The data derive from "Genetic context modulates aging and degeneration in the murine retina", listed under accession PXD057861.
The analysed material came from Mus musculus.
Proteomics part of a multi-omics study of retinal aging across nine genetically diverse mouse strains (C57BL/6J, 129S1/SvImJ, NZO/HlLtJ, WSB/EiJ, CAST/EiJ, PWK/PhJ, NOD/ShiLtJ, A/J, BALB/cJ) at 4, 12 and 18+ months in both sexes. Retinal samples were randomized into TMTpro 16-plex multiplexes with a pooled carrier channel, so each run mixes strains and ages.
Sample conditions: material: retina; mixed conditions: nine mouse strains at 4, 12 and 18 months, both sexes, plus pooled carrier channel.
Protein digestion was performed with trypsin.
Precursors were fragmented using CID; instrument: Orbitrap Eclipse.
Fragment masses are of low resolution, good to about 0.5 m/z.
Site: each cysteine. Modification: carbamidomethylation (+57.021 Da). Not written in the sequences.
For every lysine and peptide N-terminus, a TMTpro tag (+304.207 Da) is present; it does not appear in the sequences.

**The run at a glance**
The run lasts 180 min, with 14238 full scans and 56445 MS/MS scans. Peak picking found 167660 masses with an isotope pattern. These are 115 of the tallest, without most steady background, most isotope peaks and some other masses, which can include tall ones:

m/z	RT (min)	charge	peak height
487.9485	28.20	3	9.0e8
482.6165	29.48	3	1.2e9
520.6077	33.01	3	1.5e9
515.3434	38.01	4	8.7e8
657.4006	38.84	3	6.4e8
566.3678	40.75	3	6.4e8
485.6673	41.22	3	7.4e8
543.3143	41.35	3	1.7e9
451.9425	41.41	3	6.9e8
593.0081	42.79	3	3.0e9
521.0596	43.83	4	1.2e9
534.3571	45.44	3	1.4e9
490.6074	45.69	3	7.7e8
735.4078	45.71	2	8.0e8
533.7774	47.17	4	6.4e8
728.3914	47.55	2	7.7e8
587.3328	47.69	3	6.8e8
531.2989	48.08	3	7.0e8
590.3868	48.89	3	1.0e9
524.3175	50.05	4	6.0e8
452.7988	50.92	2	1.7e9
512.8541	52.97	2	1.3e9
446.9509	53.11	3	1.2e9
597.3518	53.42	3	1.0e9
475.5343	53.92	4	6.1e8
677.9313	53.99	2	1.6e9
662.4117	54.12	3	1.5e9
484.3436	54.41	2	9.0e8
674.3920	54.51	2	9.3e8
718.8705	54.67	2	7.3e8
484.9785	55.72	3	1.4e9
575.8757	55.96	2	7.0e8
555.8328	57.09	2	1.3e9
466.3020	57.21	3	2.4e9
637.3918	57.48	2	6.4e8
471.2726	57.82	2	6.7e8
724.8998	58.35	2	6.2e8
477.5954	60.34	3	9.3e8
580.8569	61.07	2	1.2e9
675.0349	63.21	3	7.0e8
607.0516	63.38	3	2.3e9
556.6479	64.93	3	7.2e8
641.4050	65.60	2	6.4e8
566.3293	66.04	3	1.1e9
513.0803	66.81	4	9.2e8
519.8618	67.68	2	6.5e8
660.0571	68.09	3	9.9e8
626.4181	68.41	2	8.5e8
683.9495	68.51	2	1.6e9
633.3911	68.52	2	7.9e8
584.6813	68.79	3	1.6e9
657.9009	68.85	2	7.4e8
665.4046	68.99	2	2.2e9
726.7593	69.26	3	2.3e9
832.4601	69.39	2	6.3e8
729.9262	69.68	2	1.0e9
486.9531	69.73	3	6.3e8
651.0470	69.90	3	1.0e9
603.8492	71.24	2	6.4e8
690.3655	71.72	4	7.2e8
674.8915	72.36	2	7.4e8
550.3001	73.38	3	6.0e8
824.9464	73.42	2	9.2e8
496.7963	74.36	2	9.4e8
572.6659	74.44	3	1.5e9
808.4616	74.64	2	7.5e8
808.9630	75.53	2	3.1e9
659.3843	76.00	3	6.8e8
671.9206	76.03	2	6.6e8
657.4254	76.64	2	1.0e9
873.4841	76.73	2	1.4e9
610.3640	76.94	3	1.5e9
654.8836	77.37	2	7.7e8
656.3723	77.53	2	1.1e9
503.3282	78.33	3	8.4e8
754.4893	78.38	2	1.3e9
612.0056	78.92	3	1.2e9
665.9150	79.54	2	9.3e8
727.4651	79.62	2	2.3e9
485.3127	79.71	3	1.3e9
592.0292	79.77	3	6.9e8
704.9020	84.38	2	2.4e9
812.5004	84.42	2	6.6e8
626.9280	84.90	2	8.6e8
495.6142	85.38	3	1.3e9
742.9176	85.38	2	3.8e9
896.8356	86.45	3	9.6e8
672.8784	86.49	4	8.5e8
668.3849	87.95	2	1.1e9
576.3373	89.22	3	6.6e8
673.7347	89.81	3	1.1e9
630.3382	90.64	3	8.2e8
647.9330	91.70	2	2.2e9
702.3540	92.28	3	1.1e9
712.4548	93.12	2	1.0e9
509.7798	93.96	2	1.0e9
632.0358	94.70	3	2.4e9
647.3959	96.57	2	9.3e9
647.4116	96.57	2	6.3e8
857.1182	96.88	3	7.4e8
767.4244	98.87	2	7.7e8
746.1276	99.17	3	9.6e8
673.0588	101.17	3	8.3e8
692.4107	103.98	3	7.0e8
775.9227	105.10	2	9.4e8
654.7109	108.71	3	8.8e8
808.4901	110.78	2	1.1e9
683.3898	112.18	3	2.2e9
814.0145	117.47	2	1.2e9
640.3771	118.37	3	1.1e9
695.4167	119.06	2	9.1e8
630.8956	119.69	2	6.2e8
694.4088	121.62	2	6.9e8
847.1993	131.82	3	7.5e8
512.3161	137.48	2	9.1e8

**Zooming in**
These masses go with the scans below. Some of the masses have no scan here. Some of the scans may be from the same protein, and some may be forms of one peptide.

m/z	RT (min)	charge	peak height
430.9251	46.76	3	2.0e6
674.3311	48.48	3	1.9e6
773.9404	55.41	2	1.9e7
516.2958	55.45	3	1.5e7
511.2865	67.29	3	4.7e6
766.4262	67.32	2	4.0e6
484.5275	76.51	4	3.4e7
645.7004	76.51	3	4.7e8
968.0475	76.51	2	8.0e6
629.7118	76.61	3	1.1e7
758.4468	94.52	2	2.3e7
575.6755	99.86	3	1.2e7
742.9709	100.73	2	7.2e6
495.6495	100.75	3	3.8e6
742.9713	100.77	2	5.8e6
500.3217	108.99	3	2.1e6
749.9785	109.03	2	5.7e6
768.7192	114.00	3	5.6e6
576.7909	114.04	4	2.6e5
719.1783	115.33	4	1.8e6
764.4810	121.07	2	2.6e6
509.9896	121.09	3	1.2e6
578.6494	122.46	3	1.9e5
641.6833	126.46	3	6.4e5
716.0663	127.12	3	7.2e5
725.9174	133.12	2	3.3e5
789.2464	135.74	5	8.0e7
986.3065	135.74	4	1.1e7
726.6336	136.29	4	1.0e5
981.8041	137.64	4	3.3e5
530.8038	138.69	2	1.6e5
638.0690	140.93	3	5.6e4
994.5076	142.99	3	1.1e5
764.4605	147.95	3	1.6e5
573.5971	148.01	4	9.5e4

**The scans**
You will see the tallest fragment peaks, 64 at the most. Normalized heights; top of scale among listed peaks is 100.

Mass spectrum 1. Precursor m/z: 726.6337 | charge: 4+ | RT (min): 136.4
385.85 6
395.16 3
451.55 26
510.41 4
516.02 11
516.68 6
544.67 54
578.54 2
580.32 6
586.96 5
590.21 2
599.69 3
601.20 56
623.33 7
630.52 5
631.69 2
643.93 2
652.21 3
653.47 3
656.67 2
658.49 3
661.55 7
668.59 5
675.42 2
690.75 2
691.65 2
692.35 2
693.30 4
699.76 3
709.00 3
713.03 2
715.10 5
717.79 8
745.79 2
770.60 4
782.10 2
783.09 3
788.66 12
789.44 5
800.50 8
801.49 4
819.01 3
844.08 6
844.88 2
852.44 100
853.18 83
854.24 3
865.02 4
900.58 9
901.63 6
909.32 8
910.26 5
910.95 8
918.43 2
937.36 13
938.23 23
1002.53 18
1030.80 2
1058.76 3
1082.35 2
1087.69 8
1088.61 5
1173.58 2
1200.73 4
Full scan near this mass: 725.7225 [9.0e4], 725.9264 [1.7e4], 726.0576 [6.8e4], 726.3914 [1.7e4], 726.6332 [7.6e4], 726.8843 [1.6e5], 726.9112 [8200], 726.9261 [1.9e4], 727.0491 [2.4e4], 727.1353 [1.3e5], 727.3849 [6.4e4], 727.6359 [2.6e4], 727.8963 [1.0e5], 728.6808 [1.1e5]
Proposed peptide: VLLSAIEGIPGSDYVNANYIDGYR
Assignment confidence: 0.90
Peak annotations:
mz,ion
510.41,y(4)
623.33,y(5)
900.58,y(7)
852.44,y(15)++
937.36,y(17)++
1058.76,y(19)++
630.52,b(3)
788.66,b(5)
451.55,b(6)++
1030.80,b(7)
516.02,b(7)++
1087.69,b(8)
544.67,b(8)++
1200.73,b(9)
601.20,b(9)++
631.69,b(3) iso1
1088.61,b(8) iso1

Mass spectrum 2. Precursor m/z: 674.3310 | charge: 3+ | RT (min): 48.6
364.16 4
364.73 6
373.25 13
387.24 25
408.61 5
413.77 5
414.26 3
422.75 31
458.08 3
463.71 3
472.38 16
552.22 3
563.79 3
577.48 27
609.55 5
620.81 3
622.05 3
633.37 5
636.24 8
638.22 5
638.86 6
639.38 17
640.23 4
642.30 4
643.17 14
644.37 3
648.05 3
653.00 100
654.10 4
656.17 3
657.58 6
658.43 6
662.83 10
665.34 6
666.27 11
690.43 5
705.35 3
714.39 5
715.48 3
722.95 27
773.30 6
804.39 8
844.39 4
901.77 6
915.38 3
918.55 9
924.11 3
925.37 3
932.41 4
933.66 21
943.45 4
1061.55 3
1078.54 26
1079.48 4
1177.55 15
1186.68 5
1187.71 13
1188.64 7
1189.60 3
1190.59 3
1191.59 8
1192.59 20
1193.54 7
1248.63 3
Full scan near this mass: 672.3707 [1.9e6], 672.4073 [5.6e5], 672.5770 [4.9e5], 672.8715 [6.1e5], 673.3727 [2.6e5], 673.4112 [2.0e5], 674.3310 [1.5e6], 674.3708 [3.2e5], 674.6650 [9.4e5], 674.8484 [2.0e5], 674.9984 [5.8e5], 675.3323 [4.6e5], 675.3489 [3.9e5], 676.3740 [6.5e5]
Proposed peptide: CGNHAVCNNLPGTFR
Assignment confidence: 0.99
Peak annotations:
mz,ion
577.48,y(5)
690.43,y(6)
804.39,y(7)
918.55,y(8)
1078.54,y(9)
1177.55,y(10)
1248.63,y(11)
636.24,b(3)
773.30,b(4)
387.24,b(4)++
844.39,b(5)
422.75,b(5)++
943.45,b(6)
472.38,b(6)++
552.22,b(7)++
666.27,b(9)++
722.95,b(10)++
924.11,b(14)++
1079.48,y(9) iso1

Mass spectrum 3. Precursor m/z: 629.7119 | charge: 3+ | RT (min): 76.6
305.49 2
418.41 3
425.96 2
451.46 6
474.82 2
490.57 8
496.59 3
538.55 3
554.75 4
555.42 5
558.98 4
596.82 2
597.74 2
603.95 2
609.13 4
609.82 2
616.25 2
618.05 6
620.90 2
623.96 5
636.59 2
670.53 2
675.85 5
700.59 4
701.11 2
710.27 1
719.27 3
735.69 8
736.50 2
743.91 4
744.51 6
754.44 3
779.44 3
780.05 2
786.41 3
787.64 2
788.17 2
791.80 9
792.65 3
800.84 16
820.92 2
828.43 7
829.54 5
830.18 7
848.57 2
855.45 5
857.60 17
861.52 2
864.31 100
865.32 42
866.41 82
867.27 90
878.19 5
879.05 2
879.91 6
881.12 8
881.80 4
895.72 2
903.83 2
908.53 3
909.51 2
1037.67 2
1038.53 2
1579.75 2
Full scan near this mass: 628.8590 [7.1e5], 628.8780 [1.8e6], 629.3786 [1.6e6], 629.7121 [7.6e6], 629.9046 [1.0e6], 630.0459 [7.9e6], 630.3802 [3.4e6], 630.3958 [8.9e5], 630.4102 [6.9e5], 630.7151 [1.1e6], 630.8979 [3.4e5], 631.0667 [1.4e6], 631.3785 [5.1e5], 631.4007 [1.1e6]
Proposed peptide: LKEEYQSLIR
Assignment confidence: 0.90
Peak annotations:
mz,ion
616.25,y(5)
779.44,y(6)
908.53,y(7)
735.69,y(9)++
418.41,b(1)
425.96,b(2)++
554.75,b(4)++
700.59,b(6)++
743.91,b(7)++
800.84,b(8)++
791.80,b(8)-H2O++
623.96,precursor-H2O+++
909.51,y(7) iso1

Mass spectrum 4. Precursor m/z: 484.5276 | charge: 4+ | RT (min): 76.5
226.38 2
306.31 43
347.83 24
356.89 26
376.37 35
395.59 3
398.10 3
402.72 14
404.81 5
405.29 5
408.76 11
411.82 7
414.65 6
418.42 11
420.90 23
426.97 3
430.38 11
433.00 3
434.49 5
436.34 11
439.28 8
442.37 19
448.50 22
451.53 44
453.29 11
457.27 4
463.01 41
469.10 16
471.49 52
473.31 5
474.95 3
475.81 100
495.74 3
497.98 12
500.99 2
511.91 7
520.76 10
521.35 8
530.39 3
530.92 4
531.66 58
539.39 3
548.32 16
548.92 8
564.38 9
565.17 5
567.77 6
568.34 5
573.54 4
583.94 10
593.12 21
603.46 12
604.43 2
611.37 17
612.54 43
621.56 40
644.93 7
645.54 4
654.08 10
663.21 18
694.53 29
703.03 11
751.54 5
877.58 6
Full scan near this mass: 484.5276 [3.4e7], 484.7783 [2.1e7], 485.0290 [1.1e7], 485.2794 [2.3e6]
Proposed peptide: IIYGGSVTGATCK
Assignment confidence: 0.99
Peak annotations:
mz,ion
451.53,y(1)
611.37,y(2)
306.31,y(2)++
356.89,y(3)++
420.90,y(5)++
471.49,y(6)++
520.76,y(7)++
564.38,y(8)++
593.12,y(9)++
621.56,y(10)++
703.03,y(11)++
418.42,b(1)
531.66,b(2)
751.54,b(4)
376.37,b(4)++
448.50,b(6)++
497.98,b(7)++
548.32,b(8)++
612.54,b(10)++
663.21,b(11)++
583.94,y(9)-H2O++
877.58,b(6)-H2O
603.46,b(10)-H2O++
654.08,b(11)-H2O++
694.53,b(3) or y(3)-H2O

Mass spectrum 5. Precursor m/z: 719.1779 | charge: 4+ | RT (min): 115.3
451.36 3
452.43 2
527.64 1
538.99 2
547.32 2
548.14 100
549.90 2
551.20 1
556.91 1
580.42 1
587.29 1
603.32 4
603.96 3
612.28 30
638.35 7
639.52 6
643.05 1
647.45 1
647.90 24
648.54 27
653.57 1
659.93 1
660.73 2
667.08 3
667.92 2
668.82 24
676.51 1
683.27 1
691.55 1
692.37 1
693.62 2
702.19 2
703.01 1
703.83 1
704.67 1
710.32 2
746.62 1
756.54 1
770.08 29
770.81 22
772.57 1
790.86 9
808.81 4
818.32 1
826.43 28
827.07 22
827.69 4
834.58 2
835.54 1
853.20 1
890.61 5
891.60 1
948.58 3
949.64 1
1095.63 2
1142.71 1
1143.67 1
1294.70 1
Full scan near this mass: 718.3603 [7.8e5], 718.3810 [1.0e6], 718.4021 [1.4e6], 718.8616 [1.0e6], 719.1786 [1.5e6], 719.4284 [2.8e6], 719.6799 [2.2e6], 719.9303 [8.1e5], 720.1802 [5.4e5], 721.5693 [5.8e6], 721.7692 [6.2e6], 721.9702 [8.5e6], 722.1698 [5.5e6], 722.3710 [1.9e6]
Proposed peptide: YGLPVNFQAMLLQPNKK
Assignment confidence: 0.99
Peak annotations:
mz,ion
451.36,y(1)
548.14,y(4)++
668.82,y(6)++
790.86,y(8)++
638.35,b(3)
834.58,b(5)
948.58,b(6)
612.28,b(8)++
647.90,b(9)++
770.08,b(11)++
603.32,b(8)-H2O++
826.43,b(12)++ or y(9)++
835.54,b(5) iso1
949.64,b(6) iso1

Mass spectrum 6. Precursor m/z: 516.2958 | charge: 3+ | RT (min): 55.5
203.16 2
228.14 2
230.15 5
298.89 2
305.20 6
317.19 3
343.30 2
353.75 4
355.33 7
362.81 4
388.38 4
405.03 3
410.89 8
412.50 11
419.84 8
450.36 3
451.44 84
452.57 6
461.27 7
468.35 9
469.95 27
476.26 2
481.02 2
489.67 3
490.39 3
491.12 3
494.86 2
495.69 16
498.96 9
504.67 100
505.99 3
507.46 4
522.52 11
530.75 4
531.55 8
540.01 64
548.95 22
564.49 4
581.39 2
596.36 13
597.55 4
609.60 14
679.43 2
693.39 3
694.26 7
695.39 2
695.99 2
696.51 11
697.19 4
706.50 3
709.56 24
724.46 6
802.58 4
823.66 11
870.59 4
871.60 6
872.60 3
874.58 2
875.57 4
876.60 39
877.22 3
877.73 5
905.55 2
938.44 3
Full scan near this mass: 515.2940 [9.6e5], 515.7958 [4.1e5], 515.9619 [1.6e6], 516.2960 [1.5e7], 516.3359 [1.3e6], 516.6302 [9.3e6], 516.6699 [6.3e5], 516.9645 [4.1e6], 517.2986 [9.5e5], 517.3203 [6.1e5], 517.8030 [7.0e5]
Proposed peptide: YSSPAAGSAK
Assignment confidence: 0.90
Peak annotations:
mz,ion
451.44,y(1)
522.52,y(2)
609.60,y(3)
405.03,y(6)++
905.55,y(7)
468.35,b(1)
469.95,b(7)++
548.95,b(9)++
531.55,y(9)-H2O++
504.67,b(8)-H2O++
540.01,b(9)-H2O++
452.57,y(1) iso1

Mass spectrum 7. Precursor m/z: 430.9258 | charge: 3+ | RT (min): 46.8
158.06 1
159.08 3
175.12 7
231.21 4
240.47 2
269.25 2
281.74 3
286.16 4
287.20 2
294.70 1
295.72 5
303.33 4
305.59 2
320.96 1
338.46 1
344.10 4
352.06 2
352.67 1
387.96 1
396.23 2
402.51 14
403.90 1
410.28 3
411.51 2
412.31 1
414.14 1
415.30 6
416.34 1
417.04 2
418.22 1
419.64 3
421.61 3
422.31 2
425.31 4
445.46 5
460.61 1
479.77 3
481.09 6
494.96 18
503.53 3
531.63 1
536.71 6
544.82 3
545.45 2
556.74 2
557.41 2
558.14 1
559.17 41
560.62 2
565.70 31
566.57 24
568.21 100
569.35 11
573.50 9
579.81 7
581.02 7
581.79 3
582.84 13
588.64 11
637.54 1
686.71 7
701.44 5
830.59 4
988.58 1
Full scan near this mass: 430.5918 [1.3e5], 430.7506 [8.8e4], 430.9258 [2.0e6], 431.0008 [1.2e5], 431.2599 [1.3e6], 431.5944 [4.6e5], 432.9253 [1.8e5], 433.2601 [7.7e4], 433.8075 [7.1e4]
Proposed peptide: RELWVQR
Assignment confidence: 0.95
Peak annotations:
mz,ion
175.12,y(1)
303.33,y(2)
402.51,y(3)
588.64,y(4)
701.44,y(5)
830.59,y(6)
445.46,b(4)++
494.96,b(5)++
559.17,b(6)++
573.50,b(2)-NH3
159.08,imm(W)

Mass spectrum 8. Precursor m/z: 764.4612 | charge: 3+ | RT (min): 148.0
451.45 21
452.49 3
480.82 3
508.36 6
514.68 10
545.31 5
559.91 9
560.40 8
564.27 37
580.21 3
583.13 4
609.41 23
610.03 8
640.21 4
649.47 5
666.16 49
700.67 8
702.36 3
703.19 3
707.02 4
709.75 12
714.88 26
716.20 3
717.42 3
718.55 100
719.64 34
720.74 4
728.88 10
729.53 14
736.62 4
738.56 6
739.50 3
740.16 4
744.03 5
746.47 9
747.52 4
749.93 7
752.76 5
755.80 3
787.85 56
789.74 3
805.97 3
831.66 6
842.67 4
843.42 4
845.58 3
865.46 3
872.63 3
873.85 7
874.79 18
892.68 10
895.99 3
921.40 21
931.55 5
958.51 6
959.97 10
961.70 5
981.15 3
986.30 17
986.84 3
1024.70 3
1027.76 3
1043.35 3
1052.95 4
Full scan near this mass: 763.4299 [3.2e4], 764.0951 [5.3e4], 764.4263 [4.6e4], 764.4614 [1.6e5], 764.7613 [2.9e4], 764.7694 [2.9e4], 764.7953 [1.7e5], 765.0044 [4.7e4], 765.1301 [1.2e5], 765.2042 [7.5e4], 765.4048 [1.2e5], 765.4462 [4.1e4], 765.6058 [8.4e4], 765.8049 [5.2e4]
Proposed peptide: VLQEALCVISGVPGLK
Assignment confidence: 0.90
Peak annotations:
mz,ion
451.45,y(1)
564.27,y(2)
718.55,y(4)
874.79,y(6)
961.70,y(7)
845.58,b(5)
559.91,b(7)++
609.41,b(8)++
666.16,b(9)++
709.75,b(10)++
787.85,b(12)++
921.40,b(15)++
746.47,a(4)
452.49,y(1) iso1
719.64,y(4) iso1

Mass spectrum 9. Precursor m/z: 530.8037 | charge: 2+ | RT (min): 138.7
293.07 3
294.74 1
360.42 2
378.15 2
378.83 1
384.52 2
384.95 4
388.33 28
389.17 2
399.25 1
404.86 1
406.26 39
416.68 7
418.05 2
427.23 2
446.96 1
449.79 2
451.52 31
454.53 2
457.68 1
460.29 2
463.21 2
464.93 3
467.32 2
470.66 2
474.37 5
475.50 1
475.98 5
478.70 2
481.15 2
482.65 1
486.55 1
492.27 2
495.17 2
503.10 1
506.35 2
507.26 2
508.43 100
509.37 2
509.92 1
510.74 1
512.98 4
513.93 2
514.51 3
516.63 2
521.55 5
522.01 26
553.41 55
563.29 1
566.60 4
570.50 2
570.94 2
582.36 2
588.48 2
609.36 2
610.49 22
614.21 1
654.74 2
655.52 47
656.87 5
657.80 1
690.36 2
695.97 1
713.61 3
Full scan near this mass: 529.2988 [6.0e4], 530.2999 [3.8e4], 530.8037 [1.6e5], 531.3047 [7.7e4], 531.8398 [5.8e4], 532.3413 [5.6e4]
Proposed peptide: TFGFALT
Assignment confidence: 0.55
Competing matches: none of these [0.45]
Peak annotations:
mz,ion
451.52,y(4)
508.43,y(5)
655.52,y(6)
406.26,b(1)
553.41,b(2)
610.49,b(3)
522.01,precursor-H2O++
509.37,y(5) iso1

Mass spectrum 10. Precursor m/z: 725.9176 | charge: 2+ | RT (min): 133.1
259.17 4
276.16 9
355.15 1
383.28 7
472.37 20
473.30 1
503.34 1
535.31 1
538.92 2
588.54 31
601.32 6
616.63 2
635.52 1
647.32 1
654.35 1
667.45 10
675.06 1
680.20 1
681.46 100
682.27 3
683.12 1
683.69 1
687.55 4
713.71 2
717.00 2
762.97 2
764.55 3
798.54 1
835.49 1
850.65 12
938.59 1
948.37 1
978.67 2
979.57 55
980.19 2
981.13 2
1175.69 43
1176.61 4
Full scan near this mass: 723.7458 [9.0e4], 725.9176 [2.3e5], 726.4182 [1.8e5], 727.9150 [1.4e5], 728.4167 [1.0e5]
Proposed peptide: VVLAYEPVWA
Assignment confidence: 0.99
Peak annotations:
mz,ion
276.16,y(2)
472.37,y(4)
601.32,y(5)
764.55,y(6)
687.55,b(4)
850.65,b(5)
979.57,b(6)
1175.69,b(8)
259.17,y(2)-NH3
588.54,a(3)
717.00,precursor-H2O++
473.30,y(4) iso1
1176.61,b(8) iso1

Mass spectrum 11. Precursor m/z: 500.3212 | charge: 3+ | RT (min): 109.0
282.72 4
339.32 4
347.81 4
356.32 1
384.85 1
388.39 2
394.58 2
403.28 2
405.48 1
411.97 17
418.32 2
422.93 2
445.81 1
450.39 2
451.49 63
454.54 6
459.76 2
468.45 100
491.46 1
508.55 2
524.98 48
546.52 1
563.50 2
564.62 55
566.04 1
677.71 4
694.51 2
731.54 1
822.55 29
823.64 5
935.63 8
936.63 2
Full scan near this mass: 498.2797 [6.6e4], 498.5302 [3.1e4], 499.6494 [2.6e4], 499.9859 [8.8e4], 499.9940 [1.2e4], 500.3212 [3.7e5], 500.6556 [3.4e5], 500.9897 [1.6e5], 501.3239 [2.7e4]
Proposed peptide: LFEQILK
Assignment confidence: 0.99
Peak annotations:
mz,ion
451.49,y(1)
564.62,y(2)
282.72,y(2)++
677.71,y(3)
339.32,y(3)++
418.32,b(1)
694.51,b(3)
347.81,b(3)++
822.55,b(4)
411.97,b(4)++
935.63,b(5)
524.98,b(6)++
823.64,b(4) iso1
936.63,b(5) iso1

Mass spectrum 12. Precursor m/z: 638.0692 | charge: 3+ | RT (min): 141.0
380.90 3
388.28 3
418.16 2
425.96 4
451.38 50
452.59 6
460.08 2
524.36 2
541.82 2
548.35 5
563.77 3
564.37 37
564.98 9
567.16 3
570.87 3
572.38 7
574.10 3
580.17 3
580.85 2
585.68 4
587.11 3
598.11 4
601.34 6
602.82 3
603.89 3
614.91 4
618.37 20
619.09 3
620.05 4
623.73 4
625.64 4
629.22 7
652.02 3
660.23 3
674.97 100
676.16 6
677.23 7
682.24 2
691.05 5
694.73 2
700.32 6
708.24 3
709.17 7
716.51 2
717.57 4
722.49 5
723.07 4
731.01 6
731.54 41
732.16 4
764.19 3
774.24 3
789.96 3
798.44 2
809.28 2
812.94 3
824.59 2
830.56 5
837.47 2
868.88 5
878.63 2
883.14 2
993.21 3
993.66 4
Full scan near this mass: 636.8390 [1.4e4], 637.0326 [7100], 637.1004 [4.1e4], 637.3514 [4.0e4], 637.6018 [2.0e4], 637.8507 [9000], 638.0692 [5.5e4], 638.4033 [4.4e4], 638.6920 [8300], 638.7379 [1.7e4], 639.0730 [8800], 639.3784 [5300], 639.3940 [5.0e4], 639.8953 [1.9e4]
Proposed peptide: LIWLYQNLIK
Assignment confidence: 0.99
Peak annotations:
mz,ion
451.38,y(1)
564.37,y(2)
717.57,b(3)
830.56,b(4)
993.66,b(5)
618.37,b(7)++
674.97,b(8)++
731.54,b(9)++

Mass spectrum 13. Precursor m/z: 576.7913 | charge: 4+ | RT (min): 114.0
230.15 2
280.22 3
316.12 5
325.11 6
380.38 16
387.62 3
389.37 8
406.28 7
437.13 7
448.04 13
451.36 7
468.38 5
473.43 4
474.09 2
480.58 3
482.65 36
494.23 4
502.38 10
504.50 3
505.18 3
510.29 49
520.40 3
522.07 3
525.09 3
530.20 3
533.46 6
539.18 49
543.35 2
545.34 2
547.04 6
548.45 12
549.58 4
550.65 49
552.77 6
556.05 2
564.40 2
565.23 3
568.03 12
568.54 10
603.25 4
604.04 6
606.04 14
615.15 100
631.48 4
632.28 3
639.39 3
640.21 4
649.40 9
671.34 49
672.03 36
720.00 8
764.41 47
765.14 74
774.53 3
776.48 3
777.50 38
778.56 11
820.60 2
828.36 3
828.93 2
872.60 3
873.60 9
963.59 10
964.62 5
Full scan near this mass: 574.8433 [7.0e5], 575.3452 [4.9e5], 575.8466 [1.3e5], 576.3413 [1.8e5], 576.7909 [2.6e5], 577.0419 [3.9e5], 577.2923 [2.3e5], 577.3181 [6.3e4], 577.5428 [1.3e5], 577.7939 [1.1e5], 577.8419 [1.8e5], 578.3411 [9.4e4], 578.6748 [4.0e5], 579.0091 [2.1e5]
Proposed peptide: GWTQWIEGDELHLEMR
Assignment confidence: 0.90
Peak annotations:
mz,ion
550.65,y(9)++
615.15,y(10)++
671.34,y(11)++
448.04,y(11)+++
764.41,y(12)++
510.29,y(12)+++
649.40,b(3)
777.50,b(4)
389.37,b(4)++
963.59,b(5)
606.04,y(10)-H2O++
520.40,a(2)
548.45,y(4) or b(2)
778.56,b(4) iso1
964.62,b(5) iso1

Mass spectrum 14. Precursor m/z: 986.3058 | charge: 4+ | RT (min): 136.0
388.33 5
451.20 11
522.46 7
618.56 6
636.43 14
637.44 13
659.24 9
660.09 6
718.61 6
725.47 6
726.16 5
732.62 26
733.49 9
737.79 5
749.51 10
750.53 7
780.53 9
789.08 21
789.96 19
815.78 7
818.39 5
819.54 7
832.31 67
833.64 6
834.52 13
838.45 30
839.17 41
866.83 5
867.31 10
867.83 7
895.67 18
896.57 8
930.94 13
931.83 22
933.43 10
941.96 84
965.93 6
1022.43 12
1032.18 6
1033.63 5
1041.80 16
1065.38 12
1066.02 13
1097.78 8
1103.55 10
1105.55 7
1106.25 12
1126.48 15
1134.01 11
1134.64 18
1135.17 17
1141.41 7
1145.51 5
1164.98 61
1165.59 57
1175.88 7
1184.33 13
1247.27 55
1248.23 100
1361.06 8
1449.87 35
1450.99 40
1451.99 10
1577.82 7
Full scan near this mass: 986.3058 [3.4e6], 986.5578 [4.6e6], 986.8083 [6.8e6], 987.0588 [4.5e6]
Proposed peptide: ELASQPDVDGFLVGGASLKPEFVDIINAK
Assignment confidence: 0.99
Peak annotations:
mz,ion
451.20,y(1)
522.46,y(2)
636.43,y(3)
749.51,y(4)
1449.87,y(10)
725.47,y(10)++
941.96,y(11)++
1041.80,y(13)++
718.61,y(14)+++
1105.55,y(15)++
737.79,y(15)+++
1134.64,y(16)++
833.64,b(5)
789.08,b(12)++
838.45,b(13)++
867.31,b(14)++
895.67,b(15)++
930.94,b(16)++
1247.27,b(19)++
732.62,b(11)++ or y(4)-NH3

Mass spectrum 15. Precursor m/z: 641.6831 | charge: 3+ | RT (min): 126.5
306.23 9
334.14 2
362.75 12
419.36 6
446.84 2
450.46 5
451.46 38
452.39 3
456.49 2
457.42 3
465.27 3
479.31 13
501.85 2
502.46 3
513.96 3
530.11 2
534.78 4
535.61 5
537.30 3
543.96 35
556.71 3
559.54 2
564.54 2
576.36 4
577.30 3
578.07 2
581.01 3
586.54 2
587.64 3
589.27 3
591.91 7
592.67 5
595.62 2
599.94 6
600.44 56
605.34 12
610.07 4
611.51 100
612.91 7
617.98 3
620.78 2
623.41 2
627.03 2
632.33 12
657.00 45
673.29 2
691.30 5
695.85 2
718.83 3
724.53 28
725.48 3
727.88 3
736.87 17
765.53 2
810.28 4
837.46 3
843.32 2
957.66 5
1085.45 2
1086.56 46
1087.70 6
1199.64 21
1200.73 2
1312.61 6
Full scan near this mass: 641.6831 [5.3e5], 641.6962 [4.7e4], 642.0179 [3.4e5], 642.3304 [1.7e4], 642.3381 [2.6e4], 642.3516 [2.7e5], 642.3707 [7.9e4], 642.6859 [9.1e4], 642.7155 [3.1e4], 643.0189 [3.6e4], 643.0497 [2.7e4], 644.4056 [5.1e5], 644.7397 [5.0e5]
Proposed peptide: FWDGFEIICK
Assignment confidence: 0.99
Peak annotations:
mz,ion
451.46,y(1)
611.51,y(2)
306.23,y(2)++
724.53,y(3)
362.75,y(3)++
837.46,y(4)
957.66,b(5)
479.31,b(5)++
1086.56,b(6)
543.96,b(6)++
1199.64,b(7)
600.44,b(7)++
657.00,b(8)++
736.87,b(9)++ or y(9)++
1087.70,b(6) iso1
1200.73,b(7) iso1

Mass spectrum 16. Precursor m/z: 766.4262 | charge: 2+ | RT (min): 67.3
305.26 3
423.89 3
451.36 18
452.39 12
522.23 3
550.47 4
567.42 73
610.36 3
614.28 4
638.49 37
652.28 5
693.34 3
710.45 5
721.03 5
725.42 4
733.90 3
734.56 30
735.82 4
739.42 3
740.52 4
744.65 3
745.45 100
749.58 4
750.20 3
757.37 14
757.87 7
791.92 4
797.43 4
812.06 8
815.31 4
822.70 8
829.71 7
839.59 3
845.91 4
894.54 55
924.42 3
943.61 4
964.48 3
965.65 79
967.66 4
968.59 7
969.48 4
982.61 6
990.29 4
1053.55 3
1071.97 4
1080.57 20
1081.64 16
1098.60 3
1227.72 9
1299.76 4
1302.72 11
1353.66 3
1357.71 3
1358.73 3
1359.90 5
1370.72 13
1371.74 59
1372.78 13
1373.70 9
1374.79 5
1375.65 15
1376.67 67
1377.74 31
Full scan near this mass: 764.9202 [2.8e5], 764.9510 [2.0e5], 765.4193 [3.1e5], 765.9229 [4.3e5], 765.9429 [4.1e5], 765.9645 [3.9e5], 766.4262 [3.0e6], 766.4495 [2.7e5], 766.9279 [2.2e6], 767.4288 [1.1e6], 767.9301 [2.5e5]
Proposed peptide: FDAPSCVK
Assignment confidence: 0.99
Peak annotations:
mz,ion
451.36,y(1)
550.47,y(2)
710.45,y(3)
894.54,y(5)
965.65,y(6)
1080.57,y(7)
452.39,b(1)
567.42,b(2)
638.49,b(3)
822.70,b(5)
982.61,b(6)
1081.64,b(7)
964.48,b(6)-H2O
610.36,a(3)
757.37,precursor-H2O++

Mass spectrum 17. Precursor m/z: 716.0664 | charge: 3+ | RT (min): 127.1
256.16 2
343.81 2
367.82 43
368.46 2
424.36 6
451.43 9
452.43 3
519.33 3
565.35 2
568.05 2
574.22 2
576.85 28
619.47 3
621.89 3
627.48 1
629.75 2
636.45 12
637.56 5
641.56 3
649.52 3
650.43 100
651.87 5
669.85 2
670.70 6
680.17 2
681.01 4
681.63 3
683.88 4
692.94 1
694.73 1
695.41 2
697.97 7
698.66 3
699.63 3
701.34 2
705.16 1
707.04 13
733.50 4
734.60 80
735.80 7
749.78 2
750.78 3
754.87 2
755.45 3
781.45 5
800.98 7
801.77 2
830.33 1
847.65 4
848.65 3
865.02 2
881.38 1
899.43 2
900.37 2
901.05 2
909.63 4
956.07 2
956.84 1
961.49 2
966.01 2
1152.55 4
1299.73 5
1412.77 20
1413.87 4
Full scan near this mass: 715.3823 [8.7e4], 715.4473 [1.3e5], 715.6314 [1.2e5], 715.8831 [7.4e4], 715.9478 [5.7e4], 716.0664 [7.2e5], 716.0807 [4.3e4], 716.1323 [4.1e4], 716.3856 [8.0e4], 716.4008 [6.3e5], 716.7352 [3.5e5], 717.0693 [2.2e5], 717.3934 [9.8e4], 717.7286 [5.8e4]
Proposed peptide: FTDIQQDFLPWK
Assignment confidence: 0.99
Peak annotations:
mz,ion
451.43,y(1)
734.60,y(3)
367.82,y(3)++
847.65,y(4)
452.43,b(1)
781.45,b(4)
909.63,b(5)
519.33,b(6)++
1152.55,b(7)
576.85,b(7)++
1299.73,b(8)
1412.77,b(9)
707.04,b(9)++
755.45,b(10)++
641.56,b(8)-H2O++
697.97,b(9)-H2O++
650.43,b(8)++ or b(3)-H2O
735.80,y(3) iso1
1413.87,b(9) iso1

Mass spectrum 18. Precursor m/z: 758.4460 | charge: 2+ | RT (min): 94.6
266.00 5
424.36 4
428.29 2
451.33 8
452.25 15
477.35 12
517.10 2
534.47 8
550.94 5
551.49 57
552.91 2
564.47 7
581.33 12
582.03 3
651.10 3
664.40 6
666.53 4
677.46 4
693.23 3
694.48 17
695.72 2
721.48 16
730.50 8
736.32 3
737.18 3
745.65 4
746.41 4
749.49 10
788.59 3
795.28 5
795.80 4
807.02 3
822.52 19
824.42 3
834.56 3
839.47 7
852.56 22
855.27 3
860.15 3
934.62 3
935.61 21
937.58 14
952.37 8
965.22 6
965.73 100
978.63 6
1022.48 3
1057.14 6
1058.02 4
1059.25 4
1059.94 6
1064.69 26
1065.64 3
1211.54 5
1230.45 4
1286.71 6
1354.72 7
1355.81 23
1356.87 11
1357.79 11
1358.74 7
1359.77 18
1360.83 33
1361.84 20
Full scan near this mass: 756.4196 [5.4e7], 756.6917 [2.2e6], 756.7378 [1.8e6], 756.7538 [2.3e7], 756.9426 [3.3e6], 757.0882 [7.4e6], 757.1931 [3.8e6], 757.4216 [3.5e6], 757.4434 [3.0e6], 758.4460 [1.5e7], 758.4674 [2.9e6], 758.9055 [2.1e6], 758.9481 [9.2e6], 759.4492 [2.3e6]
Proposed peptide: M(+15.99)VICQLK
Assignment confidence: 0.98
Peak annotations:
mz,ion
451.33,y(1)
564.47,y(2)
852.56,y(4)
965.73,y(5)
1064.69,y(6)
452.25,b(1)
551.49,b(2)
664.40,b(3)
824.42,b(4)
1065.64,b(6)
834.56,y(4)-H2O
934.62,b(5)-H2O
935.61,b(5)-NH3
424.36,a(1)
749.49,precursor-H2O++

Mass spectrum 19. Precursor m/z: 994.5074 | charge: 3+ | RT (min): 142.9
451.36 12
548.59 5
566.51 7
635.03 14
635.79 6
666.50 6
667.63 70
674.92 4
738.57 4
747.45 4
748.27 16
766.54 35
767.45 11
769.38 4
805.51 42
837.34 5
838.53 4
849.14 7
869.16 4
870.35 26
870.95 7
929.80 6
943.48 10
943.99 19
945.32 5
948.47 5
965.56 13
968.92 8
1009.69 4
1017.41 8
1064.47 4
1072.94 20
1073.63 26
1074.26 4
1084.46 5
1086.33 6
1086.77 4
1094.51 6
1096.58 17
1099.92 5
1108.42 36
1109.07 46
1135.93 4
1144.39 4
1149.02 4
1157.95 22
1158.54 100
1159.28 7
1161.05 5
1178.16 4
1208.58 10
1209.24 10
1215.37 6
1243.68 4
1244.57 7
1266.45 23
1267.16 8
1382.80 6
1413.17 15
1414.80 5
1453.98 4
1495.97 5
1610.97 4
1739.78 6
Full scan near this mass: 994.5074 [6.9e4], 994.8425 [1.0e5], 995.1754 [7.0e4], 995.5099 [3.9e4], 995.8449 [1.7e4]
Proposed peptide: VRGEEYDDLLDEFMQAVTDK
Assignment confidence: 0.99
Peak annotations:
mz,ion
451.36,y(1)
566.51,y(2)
667.63,y(3)
766.54,y(4)
965.56,y(6)
1096.58,y(7)
1243.68,y(8)
635.03,b(8)++
748.27,b(10)++
805.51,b(11)++
870.35,b(12)++
943.48,b(13)++
1072.94,b(15)++
1108.42,b(16)++
1158.54,b(17)++
1208.58,b(18)++
1266.45,b(19)++
948.47,y(6)-NH3
767.45,y(4) iso1

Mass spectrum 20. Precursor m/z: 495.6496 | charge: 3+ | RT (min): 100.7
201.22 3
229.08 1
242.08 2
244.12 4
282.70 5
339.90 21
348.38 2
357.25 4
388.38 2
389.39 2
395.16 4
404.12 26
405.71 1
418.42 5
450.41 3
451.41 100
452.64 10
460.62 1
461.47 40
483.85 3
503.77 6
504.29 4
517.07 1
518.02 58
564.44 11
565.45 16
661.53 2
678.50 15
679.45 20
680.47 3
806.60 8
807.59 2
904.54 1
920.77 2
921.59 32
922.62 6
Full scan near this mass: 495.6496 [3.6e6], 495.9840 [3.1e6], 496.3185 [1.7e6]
Proposed peptide: IFLQDIK
Assignment confidence: 0.90
Peak annotations:
mz,ion
451.41,y(1)
564.44,y(2)
282.70,y(2)++
679.45,y(3)
418.42,b(1)
565.45,b(2)
678.50,b(3)
339.90,b(3)++
806.60,b(4)
921.59,b(5)
461.47,b(5)++
518.02,b(6)++
404.12,b(4)++ or y(4)++
680.47,y(3) iso1
922.62,b(5) iso1

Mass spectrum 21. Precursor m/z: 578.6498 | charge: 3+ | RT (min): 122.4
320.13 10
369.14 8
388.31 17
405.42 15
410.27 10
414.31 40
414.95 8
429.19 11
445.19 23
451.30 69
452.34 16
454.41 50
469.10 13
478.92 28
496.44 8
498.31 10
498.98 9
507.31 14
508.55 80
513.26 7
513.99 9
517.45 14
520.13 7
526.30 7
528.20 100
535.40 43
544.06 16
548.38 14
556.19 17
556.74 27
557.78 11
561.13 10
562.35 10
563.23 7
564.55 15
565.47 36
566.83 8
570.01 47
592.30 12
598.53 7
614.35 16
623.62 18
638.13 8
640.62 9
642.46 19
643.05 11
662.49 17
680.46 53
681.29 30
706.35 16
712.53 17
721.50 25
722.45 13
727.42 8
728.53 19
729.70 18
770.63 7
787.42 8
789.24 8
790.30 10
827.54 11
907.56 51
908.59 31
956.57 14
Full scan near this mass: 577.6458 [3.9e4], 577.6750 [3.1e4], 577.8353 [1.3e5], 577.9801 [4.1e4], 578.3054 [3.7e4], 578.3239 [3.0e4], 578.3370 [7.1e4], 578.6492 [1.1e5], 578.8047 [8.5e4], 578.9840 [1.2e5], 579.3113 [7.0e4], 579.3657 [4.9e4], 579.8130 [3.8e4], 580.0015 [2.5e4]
Proposed peptide: WVMWFGDGK
Assignment confidence: 0.99
Peak annotations:
mz,ion
451.30,y(1)
508.55,y(2)
623.62,y(3)
680.46,y(4)
827.54,y(5)
414.31,y(5)++
507.31,y(6)++
721.50,b(3)
907.56,b(4)
454.41,b(4)++
528.20,b(5)++
642.46,b(8)++
452.34,y(1) iso1
681.29,y(4) iso1
722.45,b(3) iso1
908.59,b(4) iso1

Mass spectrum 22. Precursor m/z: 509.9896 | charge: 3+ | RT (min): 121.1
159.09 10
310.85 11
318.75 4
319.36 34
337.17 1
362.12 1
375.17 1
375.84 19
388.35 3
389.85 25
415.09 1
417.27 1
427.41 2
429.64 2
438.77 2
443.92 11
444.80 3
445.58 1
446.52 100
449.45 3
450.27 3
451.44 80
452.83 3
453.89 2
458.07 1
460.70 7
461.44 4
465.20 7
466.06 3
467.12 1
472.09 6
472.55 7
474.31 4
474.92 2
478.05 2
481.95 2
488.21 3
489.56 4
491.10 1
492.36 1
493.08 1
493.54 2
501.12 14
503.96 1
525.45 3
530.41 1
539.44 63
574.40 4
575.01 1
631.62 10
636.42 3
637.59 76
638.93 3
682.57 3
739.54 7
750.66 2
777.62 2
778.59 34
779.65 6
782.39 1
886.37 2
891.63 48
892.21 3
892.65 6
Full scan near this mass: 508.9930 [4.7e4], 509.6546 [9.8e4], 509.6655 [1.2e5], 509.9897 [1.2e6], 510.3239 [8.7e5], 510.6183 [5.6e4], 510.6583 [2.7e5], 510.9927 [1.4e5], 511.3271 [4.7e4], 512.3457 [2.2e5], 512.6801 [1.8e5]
Proposed peptide: GLVGFLWK
Assignment confidence: 0.99
Peak annotations:
mz,ion
451.44,y(1)
637.59,y(2)
319.36,y(2)++
375.84,y(3)++
449.45,y(4)++
478.05,y(5)++
574.40,b(3)
631.62,b(4)
778.59,b(5)
389.85,b(5)++
891.63,b(6)
446.52,b(6)++
539.44,b(7)++
159.09,imm(W)
779.65,b(5) iso1

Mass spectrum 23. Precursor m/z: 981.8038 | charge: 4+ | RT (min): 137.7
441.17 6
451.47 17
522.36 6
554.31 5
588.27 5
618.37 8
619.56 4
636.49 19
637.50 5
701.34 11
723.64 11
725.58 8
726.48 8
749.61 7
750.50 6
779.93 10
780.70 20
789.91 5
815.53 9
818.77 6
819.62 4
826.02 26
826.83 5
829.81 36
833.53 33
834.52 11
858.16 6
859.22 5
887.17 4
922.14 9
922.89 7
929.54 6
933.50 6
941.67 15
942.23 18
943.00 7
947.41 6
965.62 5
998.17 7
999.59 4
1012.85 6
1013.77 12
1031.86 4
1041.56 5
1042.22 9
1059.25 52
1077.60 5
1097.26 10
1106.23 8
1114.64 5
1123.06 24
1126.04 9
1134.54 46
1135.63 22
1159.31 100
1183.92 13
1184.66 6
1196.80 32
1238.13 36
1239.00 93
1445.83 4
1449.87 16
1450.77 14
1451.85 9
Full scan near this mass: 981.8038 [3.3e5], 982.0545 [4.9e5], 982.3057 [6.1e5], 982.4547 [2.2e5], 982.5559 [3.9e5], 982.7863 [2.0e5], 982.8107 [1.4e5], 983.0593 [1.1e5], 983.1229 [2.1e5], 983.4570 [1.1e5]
Proposed peptide: ELASQPDVD(-18.01)GFLVGGASLKPEFVDIINAK
Assignment confidence: 0.40
Competing matches: ELASQPD(-18.01)VDGFLVGGASLKPEFVDIINAK [0.40]; none of these [0.20]
Peak annotations (best match):
mz,ion
451.47,y(1)
522.36,y(2)
636.49,y(3)
749.61,y(4)
1449.87,y(10)
725.58,y(10)++
941.67,y(11)++
998.17,y(12)++
1134.54,y(16)++
1183.92,y(17)++
618.37,b(3)
833.53,b(5)
1445.83,b(11)
723.64,b(11)++
779.93,b(12)++
829.81,b(13)++
858.16,b(14)++
922.14,b(16)++
965.62,b(17)++
1238.13,b(19)++
815.53,b(5)-H2O
619.56,b(3) iso1
637.50,y(3) iso1
834.52,b(5) iso1
1450.77,y(10) iso1

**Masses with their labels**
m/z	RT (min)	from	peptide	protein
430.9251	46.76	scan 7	RELWVQR	Ufc1
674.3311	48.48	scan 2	CGNHAVCNNLPGTFR	Nid1
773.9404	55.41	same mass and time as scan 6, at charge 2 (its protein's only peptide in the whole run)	YSSPAAGSAK	Rbl1 (rests on one peptide)
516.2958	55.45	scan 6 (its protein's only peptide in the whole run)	YSSPAAGSAK	Rbl1 (rests on one peptide)
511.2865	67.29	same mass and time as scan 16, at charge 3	FDAPSCVK	Syp
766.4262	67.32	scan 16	FDAPSCVK	Syp
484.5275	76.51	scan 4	IIYGGSVTGATCK	Tpi1
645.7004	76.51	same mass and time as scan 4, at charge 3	IIYGGSVTGATCK	Tpi1
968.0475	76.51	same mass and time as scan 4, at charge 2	IIYGGSVTGATCK	Tpi1
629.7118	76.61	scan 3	LKEEYQSLIR	Ufc1
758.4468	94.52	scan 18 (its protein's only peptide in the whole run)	M(+15.99)VICQLK	Tesmin (rests on one peptide)
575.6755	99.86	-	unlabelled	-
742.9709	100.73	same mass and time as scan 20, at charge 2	IFLQDIK	Fth1
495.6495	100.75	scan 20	IFLQDIK	Fth1
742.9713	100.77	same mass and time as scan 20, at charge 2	IFLQDIK	Fth1
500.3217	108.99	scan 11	LFEQILK	Camk1 (or a close relative)
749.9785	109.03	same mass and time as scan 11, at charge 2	LFEQILK	Camk1 (or a close relative)
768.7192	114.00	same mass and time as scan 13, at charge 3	GWTQWIEGDELHLEMR	Rbp1
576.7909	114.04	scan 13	GWTQWIEGDELHLEMR	Rbp1
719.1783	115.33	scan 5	YGLPVNFQAMLLQPNKK	Atp6v1c1
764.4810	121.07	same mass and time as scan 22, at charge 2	GLVGFLWK	Nid1
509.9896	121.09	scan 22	GLVGFLWK	Nid1
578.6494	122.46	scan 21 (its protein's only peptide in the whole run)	WVMWFGDGK	Dnmt3a (rests on one peptide)
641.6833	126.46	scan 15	FWDGFEIICK	Kdm3b
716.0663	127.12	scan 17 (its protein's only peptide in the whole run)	FTDIQQDFLPWK	Mta1 (rests on one peptide)
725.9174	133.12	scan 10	VVLAYEPVWA	Tpi1
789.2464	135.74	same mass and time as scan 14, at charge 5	ELASQPDVDGFLVGGASLKPEFVDIINAK	Tpi1
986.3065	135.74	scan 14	ELASQPDVDGFLVGGASLKPEFVDIINAK	Tpi1
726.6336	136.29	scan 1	VLLSAIEGIPGSDYVNANYIDGYR	Ptprd
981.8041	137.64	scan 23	ELASQPDVD(-18.01)GFLVGGASLKPEFVDIINAK (only a guess)	Tpi1, if the peptide is right
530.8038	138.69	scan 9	TFGFALT (uncertain)	Dennd5a, if the peptide is right
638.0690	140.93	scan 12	LIWLYQNLIK	Ube3c
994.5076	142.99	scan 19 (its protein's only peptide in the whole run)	VRGEEYDDLLDEFMQAVTDK	Me3 (rests on one peptide)
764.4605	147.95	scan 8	VLQEALCVISGVPGLK	Gcn1
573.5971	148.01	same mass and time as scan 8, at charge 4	VLQEALCVISGVPGLK	Gcn1

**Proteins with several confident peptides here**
- Scans 2 and 22: 2 peptides of Nidogen-1 (Nid1, P10493). These scans cover residues 224-231 and 719-733 of its 1245 residues.
- Scans 3 and 7: 2 peptides of Ubiquitin-fold modifier-conjugating enzyme 1 (Ufc1, Q9CR09). These scans cover residues 25-41 of its 167 residues.
- Scans 4, 10 and 14: 3 peptides of Triosephosphate isomerase (Tpi1, P17751). These scans cover residues 161-170 and 207-248 of its 249 residues. Scan 23 may belong here too.